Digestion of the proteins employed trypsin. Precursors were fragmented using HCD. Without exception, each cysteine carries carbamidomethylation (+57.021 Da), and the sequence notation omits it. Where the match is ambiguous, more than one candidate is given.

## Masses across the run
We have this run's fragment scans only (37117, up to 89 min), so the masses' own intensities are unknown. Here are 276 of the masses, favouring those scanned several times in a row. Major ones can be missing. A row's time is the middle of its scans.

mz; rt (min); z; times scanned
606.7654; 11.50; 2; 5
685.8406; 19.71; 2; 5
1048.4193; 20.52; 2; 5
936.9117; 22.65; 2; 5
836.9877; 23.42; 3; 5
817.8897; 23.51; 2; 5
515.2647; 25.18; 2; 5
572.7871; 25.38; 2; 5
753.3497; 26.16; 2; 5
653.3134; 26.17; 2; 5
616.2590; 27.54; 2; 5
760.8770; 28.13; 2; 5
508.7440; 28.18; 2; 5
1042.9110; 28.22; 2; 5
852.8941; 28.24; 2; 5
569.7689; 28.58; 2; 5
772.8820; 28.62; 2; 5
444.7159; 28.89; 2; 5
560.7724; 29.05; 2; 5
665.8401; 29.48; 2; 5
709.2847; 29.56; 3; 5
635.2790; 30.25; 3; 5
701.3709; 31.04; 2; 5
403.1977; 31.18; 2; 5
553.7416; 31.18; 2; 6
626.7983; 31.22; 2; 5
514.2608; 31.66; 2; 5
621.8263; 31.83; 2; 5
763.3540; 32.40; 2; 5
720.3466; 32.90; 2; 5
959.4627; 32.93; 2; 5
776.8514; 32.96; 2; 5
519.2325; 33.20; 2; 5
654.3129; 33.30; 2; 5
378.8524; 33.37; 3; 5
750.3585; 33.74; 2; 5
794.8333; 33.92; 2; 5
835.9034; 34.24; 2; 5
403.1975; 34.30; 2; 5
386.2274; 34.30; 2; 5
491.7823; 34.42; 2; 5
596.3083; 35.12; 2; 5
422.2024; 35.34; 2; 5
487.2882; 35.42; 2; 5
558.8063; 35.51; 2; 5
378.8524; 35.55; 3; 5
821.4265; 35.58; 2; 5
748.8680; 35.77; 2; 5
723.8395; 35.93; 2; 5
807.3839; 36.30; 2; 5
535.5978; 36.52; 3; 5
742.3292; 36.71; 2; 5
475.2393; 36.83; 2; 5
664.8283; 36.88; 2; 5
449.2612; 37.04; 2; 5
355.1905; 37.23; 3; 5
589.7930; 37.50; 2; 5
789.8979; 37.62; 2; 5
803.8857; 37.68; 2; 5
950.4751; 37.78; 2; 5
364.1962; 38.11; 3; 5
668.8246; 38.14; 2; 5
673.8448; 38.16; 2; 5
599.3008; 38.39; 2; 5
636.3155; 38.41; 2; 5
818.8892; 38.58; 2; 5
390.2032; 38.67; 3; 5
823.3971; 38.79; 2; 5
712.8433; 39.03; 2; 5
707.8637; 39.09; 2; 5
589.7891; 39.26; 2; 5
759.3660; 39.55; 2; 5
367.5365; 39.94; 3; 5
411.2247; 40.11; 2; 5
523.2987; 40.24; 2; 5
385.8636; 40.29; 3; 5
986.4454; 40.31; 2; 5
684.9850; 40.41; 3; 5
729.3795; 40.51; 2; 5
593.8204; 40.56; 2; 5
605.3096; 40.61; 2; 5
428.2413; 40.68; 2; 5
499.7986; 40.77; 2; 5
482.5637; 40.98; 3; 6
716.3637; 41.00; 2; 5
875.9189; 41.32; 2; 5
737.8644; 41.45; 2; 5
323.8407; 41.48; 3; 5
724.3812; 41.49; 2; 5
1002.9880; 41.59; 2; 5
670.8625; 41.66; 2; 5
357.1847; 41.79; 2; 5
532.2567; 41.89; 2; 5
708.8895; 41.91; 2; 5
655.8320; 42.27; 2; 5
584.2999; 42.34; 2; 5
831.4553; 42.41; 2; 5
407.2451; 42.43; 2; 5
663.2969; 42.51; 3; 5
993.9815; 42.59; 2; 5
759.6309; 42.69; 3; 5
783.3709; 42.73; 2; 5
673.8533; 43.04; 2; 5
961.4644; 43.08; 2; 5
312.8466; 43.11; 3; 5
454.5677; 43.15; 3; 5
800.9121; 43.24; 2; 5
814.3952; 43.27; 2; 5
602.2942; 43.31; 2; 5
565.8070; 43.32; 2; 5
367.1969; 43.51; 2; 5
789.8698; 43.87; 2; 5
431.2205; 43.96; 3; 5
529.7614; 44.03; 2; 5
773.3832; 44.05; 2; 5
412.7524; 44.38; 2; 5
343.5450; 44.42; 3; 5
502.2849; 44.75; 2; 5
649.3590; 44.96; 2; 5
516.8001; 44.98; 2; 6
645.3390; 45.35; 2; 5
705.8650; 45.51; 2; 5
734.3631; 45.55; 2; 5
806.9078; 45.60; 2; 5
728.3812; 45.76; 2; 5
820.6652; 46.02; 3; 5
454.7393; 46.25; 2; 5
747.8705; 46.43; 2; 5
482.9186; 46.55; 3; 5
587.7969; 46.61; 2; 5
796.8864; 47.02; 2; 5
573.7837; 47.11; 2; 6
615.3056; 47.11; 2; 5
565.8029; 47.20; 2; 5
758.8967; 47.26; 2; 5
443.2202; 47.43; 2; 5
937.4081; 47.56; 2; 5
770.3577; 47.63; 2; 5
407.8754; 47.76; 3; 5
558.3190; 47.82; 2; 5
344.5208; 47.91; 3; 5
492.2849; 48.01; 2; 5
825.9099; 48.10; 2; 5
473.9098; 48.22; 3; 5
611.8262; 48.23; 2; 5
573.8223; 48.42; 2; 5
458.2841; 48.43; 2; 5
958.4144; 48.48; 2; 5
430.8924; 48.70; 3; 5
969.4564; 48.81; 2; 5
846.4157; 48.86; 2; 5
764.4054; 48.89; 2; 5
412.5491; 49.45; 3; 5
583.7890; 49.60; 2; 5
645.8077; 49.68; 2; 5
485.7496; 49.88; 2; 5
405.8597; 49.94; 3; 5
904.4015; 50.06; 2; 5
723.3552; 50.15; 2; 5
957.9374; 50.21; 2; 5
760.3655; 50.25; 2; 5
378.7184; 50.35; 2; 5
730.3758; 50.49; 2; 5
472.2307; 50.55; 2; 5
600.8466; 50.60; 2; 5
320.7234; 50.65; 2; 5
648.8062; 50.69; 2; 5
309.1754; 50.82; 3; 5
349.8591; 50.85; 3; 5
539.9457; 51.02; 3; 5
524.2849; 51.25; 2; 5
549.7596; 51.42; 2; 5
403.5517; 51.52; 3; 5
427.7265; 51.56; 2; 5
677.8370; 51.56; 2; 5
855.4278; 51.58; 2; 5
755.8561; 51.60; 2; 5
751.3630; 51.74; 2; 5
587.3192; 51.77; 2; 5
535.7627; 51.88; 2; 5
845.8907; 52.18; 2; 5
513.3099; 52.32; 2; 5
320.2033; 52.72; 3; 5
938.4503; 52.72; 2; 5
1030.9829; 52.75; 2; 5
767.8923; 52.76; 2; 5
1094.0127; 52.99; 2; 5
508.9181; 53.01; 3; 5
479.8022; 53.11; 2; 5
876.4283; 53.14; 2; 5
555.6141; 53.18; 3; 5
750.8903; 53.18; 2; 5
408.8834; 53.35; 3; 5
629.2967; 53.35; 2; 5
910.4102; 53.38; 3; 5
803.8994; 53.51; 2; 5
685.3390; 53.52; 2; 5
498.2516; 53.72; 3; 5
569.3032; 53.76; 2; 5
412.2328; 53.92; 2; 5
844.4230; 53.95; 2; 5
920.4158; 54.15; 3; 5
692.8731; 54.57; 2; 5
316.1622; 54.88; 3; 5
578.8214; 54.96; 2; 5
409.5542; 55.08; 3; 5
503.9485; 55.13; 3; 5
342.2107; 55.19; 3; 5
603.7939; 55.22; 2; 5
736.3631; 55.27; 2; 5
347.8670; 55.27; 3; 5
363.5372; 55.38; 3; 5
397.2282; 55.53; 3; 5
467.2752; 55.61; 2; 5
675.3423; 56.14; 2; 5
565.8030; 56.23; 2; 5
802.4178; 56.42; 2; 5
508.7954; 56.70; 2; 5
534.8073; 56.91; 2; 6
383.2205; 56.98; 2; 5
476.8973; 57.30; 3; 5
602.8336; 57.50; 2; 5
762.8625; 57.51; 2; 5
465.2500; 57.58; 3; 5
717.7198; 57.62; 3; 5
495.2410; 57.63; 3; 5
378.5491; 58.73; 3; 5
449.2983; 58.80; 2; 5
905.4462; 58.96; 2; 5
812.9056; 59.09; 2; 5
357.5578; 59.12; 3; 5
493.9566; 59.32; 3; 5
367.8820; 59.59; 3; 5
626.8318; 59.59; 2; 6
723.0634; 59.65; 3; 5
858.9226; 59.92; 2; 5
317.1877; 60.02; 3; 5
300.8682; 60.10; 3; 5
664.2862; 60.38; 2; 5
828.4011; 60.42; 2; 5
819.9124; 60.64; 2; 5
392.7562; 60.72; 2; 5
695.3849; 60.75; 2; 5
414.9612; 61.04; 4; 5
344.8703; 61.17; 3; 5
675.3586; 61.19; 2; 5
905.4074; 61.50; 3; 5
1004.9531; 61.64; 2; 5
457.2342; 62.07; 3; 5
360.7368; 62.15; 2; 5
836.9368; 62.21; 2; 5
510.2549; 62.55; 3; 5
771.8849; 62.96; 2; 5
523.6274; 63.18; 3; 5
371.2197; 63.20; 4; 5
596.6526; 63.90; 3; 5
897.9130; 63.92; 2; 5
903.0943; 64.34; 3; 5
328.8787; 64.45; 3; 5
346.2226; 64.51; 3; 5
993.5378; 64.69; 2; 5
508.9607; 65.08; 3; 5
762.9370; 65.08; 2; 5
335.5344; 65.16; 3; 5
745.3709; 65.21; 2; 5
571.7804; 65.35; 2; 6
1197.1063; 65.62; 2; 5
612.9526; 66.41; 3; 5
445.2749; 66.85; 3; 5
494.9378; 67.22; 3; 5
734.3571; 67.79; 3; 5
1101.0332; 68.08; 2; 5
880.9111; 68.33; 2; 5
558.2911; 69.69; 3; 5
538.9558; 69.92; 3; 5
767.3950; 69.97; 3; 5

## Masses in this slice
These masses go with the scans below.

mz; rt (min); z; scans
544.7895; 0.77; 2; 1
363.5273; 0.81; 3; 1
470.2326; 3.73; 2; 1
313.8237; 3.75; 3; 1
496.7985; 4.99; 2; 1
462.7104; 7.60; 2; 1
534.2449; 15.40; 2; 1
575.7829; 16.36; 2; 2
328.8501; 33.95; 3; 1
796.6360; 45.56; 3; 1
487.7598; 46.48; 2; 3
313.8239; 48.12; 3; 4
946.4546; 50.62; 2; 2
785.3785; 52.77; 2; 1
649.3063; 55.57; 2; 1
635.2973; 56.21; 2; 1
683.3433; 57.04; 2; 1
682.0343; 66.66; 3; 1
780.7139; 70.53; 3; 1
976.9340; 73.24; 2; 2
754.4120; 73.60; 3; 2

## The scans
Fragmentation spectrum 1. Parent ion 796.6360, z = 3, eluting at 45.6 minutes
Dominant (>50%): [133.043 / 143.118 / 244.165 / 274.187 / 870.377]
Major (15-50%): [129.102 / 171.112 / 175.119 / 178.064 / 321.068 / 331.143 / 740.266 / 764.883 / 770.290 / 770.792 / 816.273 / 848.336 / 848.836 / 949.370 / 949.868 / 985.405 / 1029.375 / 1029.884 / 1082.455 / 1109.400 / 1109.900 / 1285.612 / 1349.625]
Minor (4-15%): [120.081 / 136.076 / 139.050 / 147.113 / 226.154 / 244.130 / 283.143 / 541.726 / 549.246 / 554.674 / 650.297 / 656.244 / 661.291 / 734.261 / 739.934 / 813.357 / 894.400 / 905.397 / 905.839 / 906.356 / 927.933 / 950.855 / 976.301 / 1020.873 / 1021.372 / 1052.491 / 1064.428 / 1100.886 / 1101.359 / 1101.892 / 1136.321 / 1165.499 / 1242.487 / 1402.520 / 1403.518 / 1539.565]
Peak assignments: -
Sequences that fit: unidentified

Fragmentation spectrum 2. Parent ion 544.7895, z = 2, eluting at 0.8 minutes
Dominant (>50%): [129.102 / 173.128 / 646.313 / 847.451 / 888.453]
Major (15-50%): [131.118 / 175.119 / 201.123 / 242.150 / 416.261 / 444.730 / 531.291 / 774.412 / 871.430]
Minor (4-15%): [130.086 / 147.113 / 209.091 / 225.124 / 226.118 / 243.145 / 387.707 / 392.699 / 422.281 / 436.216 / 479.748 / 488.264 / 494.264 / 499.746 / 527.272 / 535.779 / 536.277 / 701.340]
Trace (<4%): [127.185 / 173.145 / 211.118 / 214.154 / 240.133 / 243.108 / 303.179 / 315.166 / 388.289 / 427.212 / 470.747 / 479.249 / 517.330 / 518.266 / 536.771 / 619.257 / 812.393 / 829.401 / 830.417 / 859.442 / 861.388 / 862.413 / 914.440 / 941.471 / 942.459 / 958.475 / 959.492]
Peak assignments: 173.13 [a2], 888.45 [y7], 646.31 [y5], 444.73 [y7++], 774.41 [y6], 201.12 [b2], 416.26 [y3], 175.12 [y1], 531.29 [y4], 871.43 [y7-NH3], 242.15 [internal IQ], 436.22 [y7-NH3++], 494.26 [y8++], 536.28 [prec-NH3++], 243.15 [internal NK], 535.78 [prec-H2O++], 387.71 [y6++], 315.17 [b3], 303.18 [y2], 214.15 [internal IQ-CO]
Sequences that fit:
* TVNKDDIQR - secure, 99%

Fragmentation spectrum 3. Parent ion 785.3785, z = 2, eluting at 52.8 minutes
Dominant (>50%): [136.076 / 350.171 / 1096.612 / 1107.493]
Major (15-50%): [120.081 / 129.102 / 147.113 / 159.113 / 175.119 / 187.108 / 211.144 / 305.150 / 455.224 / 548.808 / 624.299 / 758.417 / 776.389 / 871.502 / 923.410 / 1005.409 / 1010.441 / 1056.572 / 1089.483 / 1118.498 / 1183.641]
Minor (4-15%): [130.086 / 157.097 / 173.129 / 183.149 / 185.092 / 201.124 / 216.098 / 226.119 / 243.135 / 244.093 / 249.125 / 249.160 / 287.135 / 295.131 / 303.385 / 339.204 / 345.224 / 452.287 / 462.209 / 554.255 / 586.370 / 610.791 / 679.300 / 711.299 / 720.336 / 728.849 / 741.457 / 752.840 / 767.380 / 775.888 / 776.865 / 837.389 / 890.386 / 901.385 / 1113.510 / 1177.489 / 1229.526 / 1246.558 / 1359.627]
Peak assignments: 1107.49 [y11], 350.17 [b3], 136.08 [immonium Y], 923.41 [y9], 129.10 [y1-H2O], 187.11 [b2], 120.08 [immonium F], 624.30 [y6], 147.11 [y1], 1089.48 [y11-H2O], 1010.44 [y10], 159.11 [a2], 462.21 [y9++], 554.26 [y11++], 776.87 [prec-NH3++], 130.09 [y1-NH3], 610.79 [y12++]
Sequences that fit:
* SVYLPSPSN[Deamidated]GGFSEK - probable, 95%

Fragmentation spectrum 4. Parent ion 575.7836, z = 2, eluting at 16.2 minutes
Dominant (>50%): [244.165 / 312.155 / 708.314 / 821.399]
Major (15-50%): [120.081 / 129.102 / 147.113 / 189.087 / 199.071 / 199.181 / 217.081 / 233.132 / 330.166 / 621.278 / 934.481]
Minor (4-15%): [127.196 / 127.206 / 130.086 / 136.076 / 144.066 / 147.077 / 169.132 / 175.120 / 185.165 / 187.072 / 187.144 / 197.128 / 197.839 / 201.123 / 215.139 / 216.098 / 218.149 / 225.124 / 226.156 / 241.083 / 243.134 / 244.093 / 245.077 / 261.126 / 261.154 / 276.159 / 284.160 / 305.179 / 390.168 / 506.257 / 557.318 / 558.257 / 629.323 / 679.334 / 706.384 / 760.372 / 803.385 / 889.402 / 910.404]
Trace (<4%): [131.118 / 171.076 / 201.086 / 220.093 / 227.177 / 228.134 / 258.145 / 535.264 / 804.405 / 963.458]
Peak assignments: 821.40 [y8], 708.31 [y7], 312.16 [b3-H2O], 129.10 [y1-H2O], 217.08 [b2], 189.09 [a2], 147.11 [y1], 934.48 [y9], 330.17 [b3], 199.07 [b2-H2O], 621.28 [y6], 199.18 [internal IL-CO], 215.14 [internal TI], 130.09 [y1-NH3], 201.12 [y2-NH3], 803.39 [y8-H2O], 187.14 [internal TI-CO], 506.26 [y5], 197.13 [internal TI-H2O], 305.18 [y3], 218.15 [y2], 227.18 [internal IL]
Sequences that fit:
* DTILSDNSSAK - secure, 99%

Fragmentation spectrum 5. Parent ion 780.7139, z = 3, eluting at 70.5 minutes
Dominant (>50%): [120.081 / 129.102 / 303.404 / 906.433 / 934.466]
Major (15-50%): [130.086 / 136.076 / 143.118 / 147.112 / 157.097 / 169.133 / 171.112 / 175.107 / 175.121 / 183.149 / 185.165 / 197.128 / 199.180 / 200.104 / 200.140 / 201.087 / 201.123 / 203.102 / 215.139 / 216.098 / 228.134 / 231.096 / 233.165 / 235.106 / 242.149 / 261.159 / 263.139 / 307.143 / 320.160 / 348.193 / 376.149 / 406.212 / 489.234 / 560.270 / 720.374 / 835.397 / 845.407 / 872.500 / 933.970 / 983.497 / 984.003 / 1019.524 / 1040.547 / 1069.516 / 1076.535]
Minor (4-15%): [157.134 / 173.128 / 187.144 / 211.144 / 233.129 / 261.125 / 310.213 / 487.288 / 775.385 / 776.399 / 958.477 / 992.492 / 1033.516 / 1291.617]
Peak assignments: 129.10 [y1-H2O], 906.43 [y8], 307.14 [y2], 136.08 [immonium Y], 1076.54 [y10], 406.21 [y3], 130.09 [y1-NH3], 835.40 [y7], 147.11 [y1], 376.15 [internal PYD], 560.27 [internal PYDIA], 203.10 [b2], 720.37 [y6], 1069.52 [y20++], 1019.52 [y9], 489.23 [internal PYDI], 242.15 [internal GLA], 175.11 [a2], 1291.62 [y12]
Sequences that fit:
* TTPYDIASSISQGLADNTVVCK - probable, 90%

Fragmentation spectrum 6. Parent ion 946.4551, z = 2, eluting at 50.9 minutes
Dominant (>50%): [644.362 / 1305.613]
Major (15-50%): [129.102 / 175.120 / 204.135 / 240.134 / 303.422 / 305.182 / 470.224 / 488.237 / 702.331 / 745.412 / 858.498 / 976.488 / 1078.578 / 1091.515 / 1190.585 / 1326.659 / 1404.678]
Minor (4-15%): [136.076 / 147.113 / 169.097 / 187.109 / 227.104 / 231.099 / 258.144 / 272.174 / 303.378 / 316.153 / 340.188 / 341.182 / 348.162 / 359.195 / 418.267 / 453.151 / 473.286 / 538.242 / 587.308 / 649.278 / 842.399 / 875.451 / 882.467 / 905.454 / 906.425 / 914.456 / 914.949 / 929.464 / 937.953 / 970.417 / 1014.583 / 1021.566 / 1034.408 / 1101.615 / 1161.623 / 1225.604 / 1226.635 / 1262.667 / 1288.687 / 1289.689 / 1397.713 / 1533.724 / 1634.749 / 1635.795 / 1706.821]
Peak assignments: 644.36 [y6], 745.41 [y7], 305.18 [y3], 1078.58 [y10], 858.50 [y8], 204.14 [y2], 1326.66 [y12], 129.10 [y1-H2O], 418.27 [y4], 1225.60 [y11], 147.11 [y1], 1262.67 [y12-CH4SO], 1021.57 [y9], 136.08 [immonium Y], 187.11 [y2-NH3], 453.15 [internal SMM[Dioxidation]A], 1397.71 [y13], 1161.62 [y11-CH4SO], 340.19 [internal PEI], 649.28 [b6-H2O], 1034.41 [b9]
Sequences that fit:
* ISMM[Dioxidation]ATM[Oxidation]GYITPEITGK - favoured, 70%
* ISM[Dioxidation]MATM[Oxidation]GYITPEITGK - outside chance, 20%

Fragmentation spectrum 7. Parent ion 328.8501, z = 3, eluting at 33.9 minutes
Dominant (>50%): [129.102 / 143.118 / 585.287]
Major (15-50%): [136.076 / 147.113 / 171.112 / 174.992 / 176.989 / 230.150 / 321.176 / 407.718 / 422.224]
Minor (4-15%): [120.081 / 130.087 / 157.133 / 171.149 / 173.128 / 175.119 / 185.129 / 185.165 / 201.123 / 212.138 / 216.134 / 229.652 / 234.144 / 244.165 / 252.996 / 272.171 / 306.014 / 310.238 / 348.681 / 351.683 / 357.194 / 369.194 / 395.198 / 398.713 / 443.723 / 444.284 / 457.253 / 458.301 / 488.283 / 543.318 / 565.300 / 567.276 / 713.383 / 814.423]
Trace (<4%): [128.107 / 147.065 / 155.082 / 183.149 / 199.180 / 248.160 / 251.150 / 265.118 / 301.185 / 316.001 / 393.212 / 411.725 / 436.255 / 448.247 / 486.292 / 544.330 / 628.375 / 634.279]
Peak assignments: 129.10 [y1-H2O], 143.12 [a2], 585.29 [y5], 136.08 [immonium Y], 407.72 [y7++], 147.11 [y1], 422.22 [y4], 171.11 [b2], 321.18 [y3], 230.15 [internal TK], 201.12 [internal VT], 567.28 [y5-H2O], 244.17 [a3], 357.19 [y6++], 234.14 [y2], 713.38 [y6], 130.09 [y1-NH3], 173.13 [internal VT-CO], 348.68 [y6-NH3++], 212.14 [internal TK-H2O], 814.42 [y7], 457.25 [y8++], 216.13 [y2-H2O], 398.71 [y7-H2O++], 393.21 [internal TKY], 265.12 [internal YT], 448.25 [y8-H2O++]
Sequences that fit:
* AVTKYTSSK - secure, 99%

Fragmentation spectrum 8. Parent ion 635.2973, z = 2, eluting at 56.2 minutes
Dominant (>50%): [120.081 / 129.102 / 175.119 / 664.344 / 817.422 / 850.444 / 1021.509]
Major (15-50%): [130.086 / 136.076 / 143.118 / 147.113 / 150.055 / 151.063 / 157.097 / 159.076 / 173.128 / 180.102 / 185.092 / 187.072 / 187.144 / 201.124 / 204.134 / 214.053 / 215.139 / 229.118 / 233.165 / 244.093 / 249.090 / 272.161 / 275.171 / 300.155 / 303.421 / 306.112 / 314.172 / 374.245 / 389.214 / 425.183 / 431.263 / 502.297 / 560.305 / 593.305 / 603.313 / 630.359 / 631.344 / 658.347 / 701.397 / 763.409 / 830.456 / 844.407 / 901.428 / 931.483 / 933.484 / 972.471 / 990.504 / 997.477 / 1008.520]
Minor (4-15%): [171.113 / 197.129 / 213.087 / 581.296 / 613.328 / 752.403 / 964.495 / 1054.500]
Peak assignments: 129.10 [y1-H2O], 1021.51 [y10], 120.08 [immonium F], 817.42 [y8], 631.34 [y7], 147.11 [y1], 249.09 [b2], 185.09 [b2-CH4SO], 275.17 [y3], 431.26 [y5], 306.11 [b3], 130.09 [y1-NH3], 560.31 [y6], 374.25 [y4], 204.13 [y2], 964.50 [y9], 613.33 [y7-H2O]
Sequences that fit:
* TM[Oxidation]GFWAEGVAGK - probable, 90%
Probably co-isolated: KASEELGEGATEAQIVDR (3+, m/z 634.99): 175.12 [y1], 389.21 [y3], 502.30 [y4], 630.36 [y5], 701.40 [y6], 844.41 [b8], 901.43 [b9], 931.48 [y8], 972.47 [b10]

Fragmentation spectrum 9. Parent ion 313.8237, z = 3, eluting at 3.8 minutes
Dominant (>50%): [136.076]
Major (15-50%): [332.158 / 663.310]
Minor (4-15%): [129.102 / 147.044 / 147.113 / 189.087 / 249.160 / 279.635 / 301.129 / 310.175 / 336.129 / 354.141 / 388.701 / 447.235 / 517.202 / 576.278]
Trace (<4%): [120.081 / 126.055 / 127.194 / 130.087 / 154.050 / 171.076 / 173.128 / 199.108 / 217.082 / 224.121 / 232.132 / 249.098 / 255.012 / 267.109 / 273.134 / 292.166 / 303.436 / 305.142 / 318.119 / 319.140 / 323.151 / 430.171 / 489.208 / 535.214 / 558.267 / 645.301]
Peak assignments: 136.08 [immonium Y], 663.31 [y5], 332.16 [y5++], 354.14 [internal SEH], 447.24 [y3], 249.16 [a2], 310.18 [y2], 301.13 [internal HY], 129.10 [y1-H2O], 189.09 [internal SE-CO], 576.28 [y4], 517.20 [internal SEHY], 147.11 [y1], 279.64 [y4-H2O++], 336.13 [internal SEH-H2O], 388.70 [y6++], 130.09 [y1-NH3], 267.11 [internal EH], 224.12 [y3++], 558.27 [y4-H2O], 217.08 [internal SE], 273.13 [internal HY-CO], 249.10 [internal EH-H2O], 430.17 [internal EHY], 645.30 [y5-H2O], 323.15 [y5-H2O++], 292.17 [y2-H2O]
Sequences that fit:
* YISEHYK - secure, 99%

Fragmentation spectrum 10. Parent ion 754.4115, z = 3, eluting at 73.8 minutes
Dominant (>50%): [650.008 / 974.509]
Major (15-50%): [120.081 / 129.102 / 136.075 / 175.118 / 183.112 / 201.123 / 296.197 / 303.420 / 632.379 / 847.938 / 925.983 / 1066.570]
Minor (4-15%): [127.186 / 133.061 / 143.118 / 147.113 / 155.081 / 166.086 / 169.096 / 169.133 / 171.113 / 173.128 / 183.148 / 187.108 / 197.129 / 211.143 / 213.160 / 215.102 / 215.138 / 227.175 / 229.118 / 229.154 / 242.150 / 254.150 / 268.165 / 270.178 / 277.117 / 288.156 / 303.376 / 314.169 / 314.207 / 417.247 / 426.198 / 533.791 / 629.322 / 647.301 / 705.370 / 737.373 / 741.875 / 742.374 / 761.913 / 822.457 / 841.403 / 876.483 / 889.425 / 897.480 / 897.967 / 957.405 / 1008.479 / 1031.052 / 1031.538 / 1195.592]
Peak assignments: 974.51 [y18++], 650.01 [y18+++], 847.94 [y15++], 201.12 [b2], 925.98 [y17++], 175.12 [y1], 183.11 [b2-H2O], 296.20 [b3-H2O], 897.48 [y16++], 761.91 [y13++], 173.13 [a2], 705.37 [y12++], 629.32 [y5], 841.40 [y7], 314.17 [internal AEL], 254.15 [internal PGV], 268.17 [internal LPG], 1031.05 [y19++], 426.20 [internal PGVGD], 314.21 [b3]
Sequences that fit:
* VTLPGVGDIVAELRPDELPDR - secure, 99%

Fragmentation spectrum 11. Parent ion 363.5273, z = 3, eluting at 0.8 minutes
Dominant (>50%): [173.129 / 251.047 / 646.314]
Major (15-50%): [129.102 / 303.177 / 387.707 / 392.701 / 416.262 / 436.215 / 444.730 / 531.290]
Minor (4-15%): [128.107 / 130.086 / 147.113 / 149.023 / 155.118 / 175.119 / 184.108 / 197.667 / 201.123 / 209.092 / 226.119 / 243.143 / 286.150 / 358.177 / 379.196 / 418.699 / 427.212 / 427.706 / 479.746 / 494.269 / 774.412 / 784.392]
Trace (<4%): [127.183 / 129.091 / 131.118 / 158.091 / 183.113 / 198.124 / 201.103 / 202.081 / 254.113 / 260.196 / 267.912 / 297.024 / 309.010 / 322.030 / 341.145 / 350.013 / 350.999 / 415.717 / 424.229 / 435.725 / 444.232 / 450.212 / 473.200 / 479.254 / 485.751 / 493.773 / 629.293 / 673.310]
Same neutral mass as scan 2, in a different charge state and at about the same time. Recurring here: that scan's y2, y3, y4, y5, y6, y6++, y7++ and y8++.
Peak assignments: 173.13 [a2], 646.31 [y5], 444.73 [y7++], 436.22 [y7-NH3++], 531.29 [y4], 416.26 [y3], 303.18 [y2], 387.71 [y6++], 175.12 [y1], 774.41 [y6], 201.12 [b2], 494.27 [y8++], 379.20 [y6-NH3++], 243.14 [internal NK], 286.15 [y2-NH3], 673.31 [b6], 473.20 [internal NKDD], 485.75 [y8-NH3++], 435.73 [y7-H2O++], 183.11 [b2-H2O], 629.29 [y5-NH3], 158.09 [y1-NH3]
Sequences that fit:
* TVNKDDIQR - secure, 99%

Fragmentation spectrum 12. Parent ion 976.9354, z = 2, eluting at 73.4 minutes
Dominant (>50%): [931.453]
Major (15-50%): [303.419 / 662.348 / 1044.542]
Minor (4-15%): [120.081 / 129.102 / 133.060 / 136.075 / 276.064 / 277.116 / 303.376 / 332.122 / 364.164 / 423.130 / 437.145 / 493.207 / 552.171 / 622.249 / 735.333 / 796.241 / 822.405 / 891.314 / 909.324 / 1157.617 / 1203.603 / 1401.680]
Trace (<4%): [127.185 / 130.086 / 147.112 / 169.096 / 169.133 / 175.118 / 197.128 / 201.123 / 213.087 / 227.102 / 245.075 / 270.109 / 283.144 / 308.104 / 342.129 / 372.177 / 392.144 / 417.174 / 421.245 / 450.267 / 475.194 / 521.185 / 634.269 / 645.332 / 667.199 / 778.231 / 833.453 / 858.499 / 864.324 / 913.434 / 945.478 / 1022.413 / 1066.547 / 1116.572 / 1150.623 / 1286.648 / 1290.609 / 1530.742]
Peak assignments: 931.45 [y8], 1044.54 [y9], 120.08 [immonium F], 735.33 [y6], 276.06 [b2], 909.32 [b7], 364.16 [y3], 622.25 [y5], 796.24 [b6], 1157.62 [y10], 129.10 [y1-H2O], 493.21 [y4], 552.17 [b4], 1401.68 [y12], 891.31 [b7-H2O], 277.12 [internal FE], 423.13 [b3], 437.15 [internal CFE], 147.11 [y1], 197.13 [internal PV], 1530.74 [y13], 1286.65 [y11], 392.14 [internal FED], 308.10 [internal CF], 913.43 [y8-H2O], 475.19 [y4-H2O], 1022.41 [b8], 169.13 [internal PV-CO], 778.23 [b6-H2O], 667.20 [b5], 521.19 [internal FEDE], 130.09 [y1-NH3], 372.18 [internal LEE], 245.08 [internal ED]
Sequences that fit:
* DCFEDELIPVLEECGK - secure, 99%

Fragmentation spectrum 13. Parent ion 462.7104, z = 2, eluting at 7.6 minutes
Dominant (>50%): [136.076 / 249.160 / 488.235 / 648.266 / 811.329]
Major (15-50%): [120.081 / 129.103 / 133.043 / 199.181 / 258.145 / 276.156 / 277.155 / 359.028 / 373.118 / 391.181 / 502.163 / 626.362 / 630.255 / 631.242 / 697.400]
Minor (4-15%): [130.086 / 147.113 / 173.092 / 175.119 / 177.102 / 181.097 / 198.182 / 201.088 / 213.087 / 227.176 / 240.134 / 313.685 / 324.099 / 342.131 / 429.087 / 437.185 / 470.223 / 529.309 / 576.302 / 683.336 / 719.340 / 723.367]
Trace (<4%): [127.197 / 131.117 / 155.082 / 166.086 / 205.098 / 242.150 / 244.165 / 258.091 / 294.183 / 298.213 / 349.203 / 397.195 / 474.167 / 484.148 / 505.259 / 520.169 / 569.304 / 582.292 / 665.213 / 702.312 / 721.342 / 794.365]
Peak assignments: 136.08 [immonium Y], 249.16 [a2], 488.24 [y4], 648.27 [y5], 811.33 [y6], 276.16 [y2], 258.15 [y2-H2O], 133.04 [immonium C(cam)], 277.16 [b2], 630.26 [y5-H2O], 373.12 [internal CPD], 129.10 [y1-H2O], 391.18 [y3], 502.16 [internal CPDE], 324.10 [internal YC], 147.11 [y1], 342.13 [internal PDE], 470.22 [y4-H2O], 213.09 [internal PD], 130.09 [y1-NH3], 437.19 [b3], 258.09 [internal CP]
Sequences that fit:
* IYCPDEK - secure, 99%

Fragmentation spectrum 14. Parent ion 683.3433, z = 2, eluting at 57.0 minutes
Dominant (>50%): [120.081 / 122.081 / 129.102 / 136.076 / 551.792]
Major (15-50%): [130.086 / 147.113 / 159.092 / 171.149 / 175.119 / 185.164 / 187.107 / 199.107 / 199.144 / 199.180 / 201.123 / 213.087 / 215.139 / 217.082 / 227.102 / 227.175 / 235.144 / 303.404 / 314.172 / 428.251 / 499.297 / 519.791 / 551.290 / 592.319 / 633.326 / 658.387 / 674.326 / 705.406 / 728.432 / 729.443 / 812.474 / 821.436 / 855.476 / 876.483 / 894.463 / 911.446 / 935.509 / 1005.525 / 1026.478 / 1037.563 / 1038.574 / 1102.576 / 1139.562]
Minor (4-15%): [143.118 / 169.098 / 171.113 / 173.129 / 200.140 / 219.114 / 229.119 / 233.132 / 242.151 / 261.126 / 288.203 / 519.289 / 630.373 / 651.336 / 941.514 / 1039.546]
Peak assignments: 136.08 [immonium Y], 120.08 [immonium F], 175.12 [y1], 855.48 [y8], 499.30 [y5], 219.11 [b2], 288.20 [y2]
Sequences that fit:
* FAYEQIDGPGIR - probable, 90%

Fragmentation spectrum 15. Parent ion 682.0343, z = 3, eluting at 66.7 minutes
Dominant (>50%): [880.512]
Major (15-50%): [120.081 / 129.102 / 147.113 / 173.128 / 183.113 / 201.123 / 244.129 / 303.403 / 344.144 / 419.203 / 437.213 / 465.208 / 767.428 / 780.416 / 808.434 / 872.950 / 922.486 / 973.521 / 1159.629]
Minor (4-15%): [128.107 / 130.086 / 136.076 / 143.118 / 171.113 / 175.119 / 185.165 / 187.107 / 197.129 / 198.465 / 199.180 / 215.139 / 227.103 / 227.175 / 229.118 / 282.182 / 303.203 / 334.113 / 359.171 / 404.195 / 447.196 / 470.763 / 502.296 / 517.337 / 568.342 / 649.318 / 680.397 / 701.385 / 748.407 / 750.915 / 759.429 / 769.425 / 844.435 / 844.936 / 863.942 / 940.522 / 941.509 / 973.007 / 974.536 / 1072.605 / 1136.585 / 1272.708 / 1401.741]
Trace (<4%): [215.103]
Peak assignments: 173.13 [a2], 201.12 [b2], 872.95 [y15++], 129.10 [y1-H2O], 973.52 [y8], 922.49 [y16++], 1159.63 [y10], 147.11 [y1], 344.14 [internal VED], 808.43 [y14++], 183.11 [b2-H2O], 282.18 [b3-H2O], 1272.71 [y11], 759.43 [y6], 1072.61 [y9], 701.39 [y12++], 973.01 [y17++], 863.94 [y15-H2O++], 750.92 [y13++], 130.09 [y1-NH3], 1401.74 [y12], 502.30 [y4]
Sequences that fit:
* VTVEDVELSVVDKEQNIK - secure, 99%

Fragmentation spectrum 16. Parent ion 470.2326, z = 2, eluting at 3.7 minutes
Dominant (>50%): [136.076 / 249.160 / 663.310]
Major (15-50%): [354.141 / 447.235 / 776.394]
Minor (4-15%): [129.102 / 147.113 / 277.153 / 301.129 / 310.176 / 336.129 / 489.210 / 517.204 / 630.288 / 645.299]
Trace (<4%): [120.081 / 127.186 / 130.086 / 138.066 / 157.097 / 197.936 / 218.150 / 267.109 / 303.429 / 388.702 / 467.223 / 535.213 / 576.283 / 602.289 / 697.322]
Same neutral mass as scan 9, in a different charge state and at about the same time. Recurring here: that scan's y1, y2, y3, y4, y5 and y6++.
Peak assignments: 136.08 [immonium Y], 663.31 [y5], 249.16 [a2], 354.14 [internal SEH], 447.24 [y3], 776.39 [y6], 129.10 [y1-H2O], 517.20 [internal SEHY], 310.18 [y2], 277.15 [b2], 336.13 [internal SEH-H2O], 301.13 [internal HY], 630.29 [b5], 645.30 [y5-H2O], 147.11 [y1], 130.09 [y1-NH3], 388.70 [y6++], 576.28 [y4], 467.22 [internal ISEH], 267.11 [internal EH]
Sequences that fit:
* YISEHYK - secure, 99%

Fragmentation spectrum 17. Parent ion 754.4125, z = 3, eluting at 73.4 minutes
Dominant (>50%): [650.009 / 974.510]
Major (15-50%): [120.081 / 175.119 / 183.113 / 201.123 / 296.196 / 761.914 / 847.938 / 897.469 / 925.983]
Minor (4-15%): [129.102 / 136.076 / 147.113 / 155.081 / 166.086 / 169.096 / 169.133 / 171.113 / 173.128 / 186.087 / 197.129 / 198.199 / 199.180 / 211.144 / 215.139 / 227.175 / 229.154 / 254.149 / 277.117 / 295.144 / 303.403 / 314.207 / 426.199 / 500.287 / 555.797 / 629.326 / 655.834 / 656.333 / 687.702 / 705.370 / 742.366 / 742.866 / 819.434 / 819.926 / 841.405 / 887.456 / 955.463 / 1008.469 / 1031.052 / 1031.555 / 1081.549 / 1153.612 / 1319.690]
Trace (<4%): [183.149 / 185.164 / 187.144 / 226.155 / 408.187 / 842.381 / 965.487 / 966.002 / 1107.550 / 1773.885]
Same precursor as scan 10 and at about the same time. Recurring here: that scan's y12++, y13++, y15++, y16++, y17++, y18++, y18+++ and y19++.
Peak assignments: 974.51 [y18++], 650.01 [y18+++], 847.94 [y15++], 925.98 [y17++], 201.12 [b2], 761.91 [y13++], 175.12 [y1], 183.11 [b2-H2O], 296.20 [b3-H2O], 897.47 [y16++], 155.08 [internal PG], 173.13 [a2], 629.33 [y5], 705.37 [y12++], 555.80 [y9++], 1031.56 [y19++ M+1], 314.21 [b3], 687.70 [y19+++], 254.15 [internal PGV], 819.43 [y14++], 426.20 [internal PGVGD], 841.41 [y7], 500.29 [y4], 1031.05 [y19++], 171.11 [internal VA], 197.13 [internal TL-H2O], 656.33 [y11++ M+1], 211.14 [internal LP], 655.83 [y11++], 215.14 [internal TL], 183.15 [internal LP-CO], 187.14 [internal TL-CO], 966.00 [y18-NH3++]
Sequences that fit:
* VTLPGVGDIVAELRPDELPDR - secure, 99%

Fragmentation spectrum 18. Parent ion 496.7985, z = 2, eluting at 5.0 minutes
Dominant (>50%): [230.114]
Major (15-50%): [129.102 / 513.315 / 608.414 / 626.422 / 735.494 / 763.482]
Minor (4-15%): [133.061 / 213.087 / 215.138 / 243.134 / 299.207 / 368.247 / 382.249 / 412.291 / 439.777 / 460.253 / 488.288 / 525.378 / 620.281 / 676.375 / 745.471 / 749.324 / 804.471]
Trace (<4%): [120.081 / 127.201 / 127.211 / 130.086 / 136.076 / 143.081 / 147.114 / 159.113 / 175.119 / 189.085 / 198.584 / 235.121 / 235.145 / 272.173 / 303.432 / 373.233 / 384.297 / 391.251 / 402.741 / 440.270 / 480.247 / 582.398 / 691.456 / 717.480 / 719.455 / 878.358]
Peak assignments: -
Sequences that fit: no confident match

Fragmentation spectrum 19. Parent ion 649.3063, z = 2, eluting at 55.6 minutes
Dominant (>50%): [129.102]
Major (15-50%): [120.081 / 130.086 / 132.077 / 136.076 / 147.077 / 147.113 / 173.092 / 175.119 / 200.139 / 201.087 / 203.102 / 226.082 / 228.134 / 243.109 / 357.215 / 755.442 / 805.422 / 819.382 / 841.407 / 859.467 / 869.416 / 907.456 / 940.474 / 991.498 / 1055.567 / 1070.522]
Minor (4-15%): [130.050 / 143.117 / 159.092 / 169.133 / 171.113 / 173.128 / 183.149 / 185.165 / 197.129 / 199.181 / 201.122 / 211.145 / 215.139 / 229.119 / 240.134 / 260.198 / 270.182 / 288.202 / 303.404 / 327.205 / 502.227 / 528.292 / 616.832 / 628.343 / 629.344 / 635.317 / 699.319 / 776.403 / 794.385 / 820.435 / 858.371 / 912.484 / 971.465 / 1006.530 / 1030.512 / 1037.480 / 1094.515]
Peak assignments: 175.12 [y1], 991.50 [y8-CH4SO], 243.11 [b2], 136.08 [immonium Y], 805.42 [y7-CH4SO], 869.42 [y7], 226.08 [b2-NH3], 794.39 [y6-H2O], 159.09 [immonium W], 699.32 [y5], 635.32 [y5-CH4SO], 1037.48 [y8-H2O]
Sequences that fit:
* NQWGIVDYM[Oxidation]R - probable, 90%

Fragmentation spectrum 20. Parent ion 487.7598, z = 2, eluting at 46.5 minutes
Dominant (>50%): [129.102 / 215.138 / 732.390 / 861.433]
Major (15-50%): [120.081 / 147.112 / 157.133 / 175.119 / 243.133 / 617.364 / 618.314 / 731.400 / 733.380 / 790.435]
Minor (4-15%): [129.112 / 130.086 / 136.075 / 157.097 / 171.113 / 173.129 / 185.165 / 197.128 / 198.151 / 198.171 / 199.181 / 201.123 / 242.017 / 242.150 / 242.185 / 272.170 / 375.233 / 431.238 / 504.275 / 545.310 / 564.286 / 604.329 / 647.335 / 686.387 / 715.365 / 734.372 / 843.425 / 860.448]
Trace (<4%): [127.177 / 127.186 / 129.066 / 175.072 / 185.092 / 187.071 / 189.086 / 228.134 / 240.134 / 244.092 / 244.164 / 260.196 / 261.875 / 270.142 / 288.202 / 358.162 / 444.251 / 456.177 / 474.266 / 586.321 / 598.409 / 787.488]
Peak assignments: 732.39 [y6], 215.14 [a2], 861.43 [y7], 243.13 [b2], 175.12 [y1], 617.36 [y5], 715.37 [y6-NH3], 375.23 [y3], 173.13 [internal SL-CO], 504.28 [y4], 843.43 [y7-H2O], 201.12 [internal SL], 129.11 [immonium R], 288.20 [y2], 358.16 [b3]
Sequences that fit:
* IEDLESLR - secure, 99%

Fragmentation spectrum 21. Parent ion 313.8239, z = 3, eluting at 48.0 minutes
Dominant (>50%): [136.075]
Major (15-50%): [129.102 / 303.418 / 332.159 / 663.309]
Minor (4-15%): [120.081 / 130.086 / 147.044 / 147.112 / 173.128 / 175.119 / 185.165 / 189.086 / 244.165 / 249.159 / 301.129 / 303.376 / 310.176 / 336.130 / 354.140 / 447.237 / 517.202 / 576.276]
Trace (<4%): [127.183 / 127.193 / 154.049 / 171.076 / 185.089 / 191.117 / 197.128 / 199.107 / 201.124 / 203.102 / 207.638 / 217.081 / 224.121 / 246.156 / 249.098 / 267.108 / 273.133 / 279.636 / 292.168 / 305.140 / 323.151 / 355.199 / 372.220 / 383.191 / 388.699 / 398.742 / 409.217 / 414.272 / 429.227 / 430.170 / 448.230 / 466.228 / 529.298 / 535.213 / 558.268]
The same precursor as scan 9, but 44 min later. The peaks in common include scan 9's y1, y2, y3, y3++, y4, y5, y5++ and y6++.
Peak assignments: 136.08 [immonium Y], 663.31 [y5], 129.10 [y1-H2O], 332.16 [y5++], 249.16 [a2], 354.14 [internal SEH], 147.11 [y1], 447.24 [y3], 310.18 [y2], 189.09 [internal SE-CO], 301.13 [internal HY], 130.09 [y1-NH3], 336.13 [internal SEH-H2O], 576.28 [y4], 173.13 [internal IS-CO], 517.20 [internal SEHY], 279.64 [y4-H2O++], 273.13 [internal HY-CO], 558.27 [y4-H2O], 217.08 [internal SE], 323.15 [y5-H2O++], 249.10 [internal EH-H2O], 388.70 [y6++], 430.17 [internal EHY], 201.12 [internal IS], 267.11 [internal EH], 224.12 [y3++], 429.23 [y3-H2O]
Sequences that fit:
* YISEHYK - secure, 99%

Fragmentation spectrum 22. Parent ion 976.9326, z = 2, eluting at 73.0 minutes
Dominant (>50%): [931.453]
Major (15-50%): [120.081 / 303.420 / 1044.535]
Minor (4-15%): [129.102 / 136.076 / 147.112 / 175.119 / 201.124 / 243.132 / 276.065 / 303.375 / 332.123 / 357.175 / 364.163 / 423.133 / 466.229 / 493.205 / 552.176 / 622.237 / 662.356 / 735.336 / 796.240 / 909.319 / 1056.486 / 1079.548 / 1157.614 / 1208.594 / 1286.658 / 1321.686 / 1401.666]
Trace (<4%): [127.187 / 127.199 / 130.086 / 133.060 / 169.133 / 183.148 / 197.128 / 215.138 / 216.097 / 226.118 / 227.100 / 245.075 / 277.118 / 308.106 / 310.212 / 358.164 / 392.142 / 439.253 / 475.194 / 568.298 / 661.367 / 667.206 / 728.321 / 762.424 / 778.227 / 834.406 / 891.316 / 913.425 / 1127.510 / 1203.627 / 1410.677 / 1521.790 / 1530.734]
Same precursor as scan 12 and at about the same time. The peaks in common include scan 12's y4, y6, y8, y9, y10, y11, y12 and y13.
Peak assignments: 931.45 [y8], 1044.54 [y9], 120.08 [immonium F], 276.07 [b2], 735.34 [y6], 796.24 [b6], 909.32 [b7], 493.21 [y4], 1157.61 [y10], 364.16 [y3], 552.18 [b4], 129.10 [y1-H2O], 1401.67 [y12], 423.13 [b3], 147.11 [y1], 466.23 [y8++], 1286.66 [y11], 243.13 [internal EL], 215.14 [internal EL-CO], 778.23 [b6-H2O], 277.12 [internal FE], 1530.73 [y13], 308.11 [internal CF], 197.13 [internal PV], 568.30 [internal PVLEE], 169.13 [internal PV-CO], 891.32 [b7-H2O], 245.08 [internal ED], 667.21 [b5], 392.14 [internal FED], 728.32 [internal PVLEEC], 310.21 [internal IPV], 130.09 [y1-NH3], 834.41 [y7], 475.19 [y4-H2O], 439.25 [internal PVLE]
Sequences that fit:
* DCFEDELIPVLEECGK - secure, 99%

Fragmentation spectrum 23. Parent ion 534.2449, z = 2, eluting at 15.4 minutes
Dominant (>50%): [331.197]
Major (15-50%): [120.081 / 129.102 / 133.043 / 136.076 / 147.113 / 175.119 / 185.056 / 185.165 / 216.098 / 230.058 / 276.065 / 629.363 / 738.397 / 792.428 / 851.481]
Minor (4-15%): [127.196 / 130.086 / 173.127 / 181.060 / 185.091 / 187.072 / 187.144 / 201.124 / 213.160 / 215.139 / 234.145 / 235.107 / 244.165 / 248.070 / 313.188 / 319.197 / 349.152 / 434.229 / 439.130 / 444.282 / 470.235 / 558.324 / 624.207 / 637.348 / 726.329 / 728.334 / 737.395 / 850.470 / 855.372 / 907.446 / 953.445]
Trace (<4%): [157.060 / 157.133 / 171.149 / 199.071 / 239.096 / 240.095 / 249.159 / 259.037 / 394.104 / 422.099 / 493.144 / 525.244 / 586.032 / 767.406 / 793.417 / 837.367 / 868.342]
Peak assignments: 331.20 [y3], 276.07 [b2], 136.08 [immonium Y], 629.36 [y6], 792.43 [y7], 147.11 [y1], 133.04 [a1], 129.10 [y1-H2O], 234.15 [y2], 558.32 [y5], 349.15 [internal YAN], 130.09 [y1-NH3], 439.13 [b3], 907.45 [y8], 248.07 [a2], 313.19 [y3-H2O], 444.28 [y4], 624.21 [b5], 185.09 [internal PS], 235.11 [internal YA], 525.24 [prec-H2O++]
Sequences that fit:
* CDYANIPSK - secure, 99%

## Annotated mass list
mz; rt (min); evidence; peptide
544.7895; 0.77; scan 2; TVNKDDIQR
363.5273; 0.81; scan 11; TVNKDDIQR
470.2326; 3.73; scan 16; YISEHYK
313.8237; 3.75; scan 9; YISEHYK
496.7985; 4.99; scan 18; unknown
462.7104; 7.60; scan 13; IYCPDEK
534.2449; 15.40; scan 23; CDYANIPSK
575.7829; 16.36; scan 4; DTILSDNSSAK
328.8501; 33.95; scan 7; AVTKYTSSK
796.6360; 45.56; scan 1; unknown
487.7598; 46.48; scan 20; IEDLESLR
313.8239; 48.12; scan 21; YISEHYK
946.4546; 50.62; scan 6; ISMM[Dioxidation]ATM[Oxidation]GYITPEITGK (site uncertain)
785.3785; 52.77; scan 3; SVYLPSPSN[Deamidated]GGFSEK
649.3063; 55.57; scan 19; NQWGIVDYM[Oxidation]R
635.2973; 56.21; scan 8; TM[Oxidation]GFWAEGVAGK
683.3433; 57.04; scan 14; FAYEQIDGPGIR
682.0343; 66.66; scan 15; VTVEDVELSVVDKEQNIK
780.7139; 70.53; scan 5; TTPYDIASSISQGLADNTVVCK
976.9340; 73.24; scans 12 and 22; DCFEDELIPVLEECGK
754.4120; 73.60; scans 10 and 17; VTLPGVGDIVAELRPDELPDR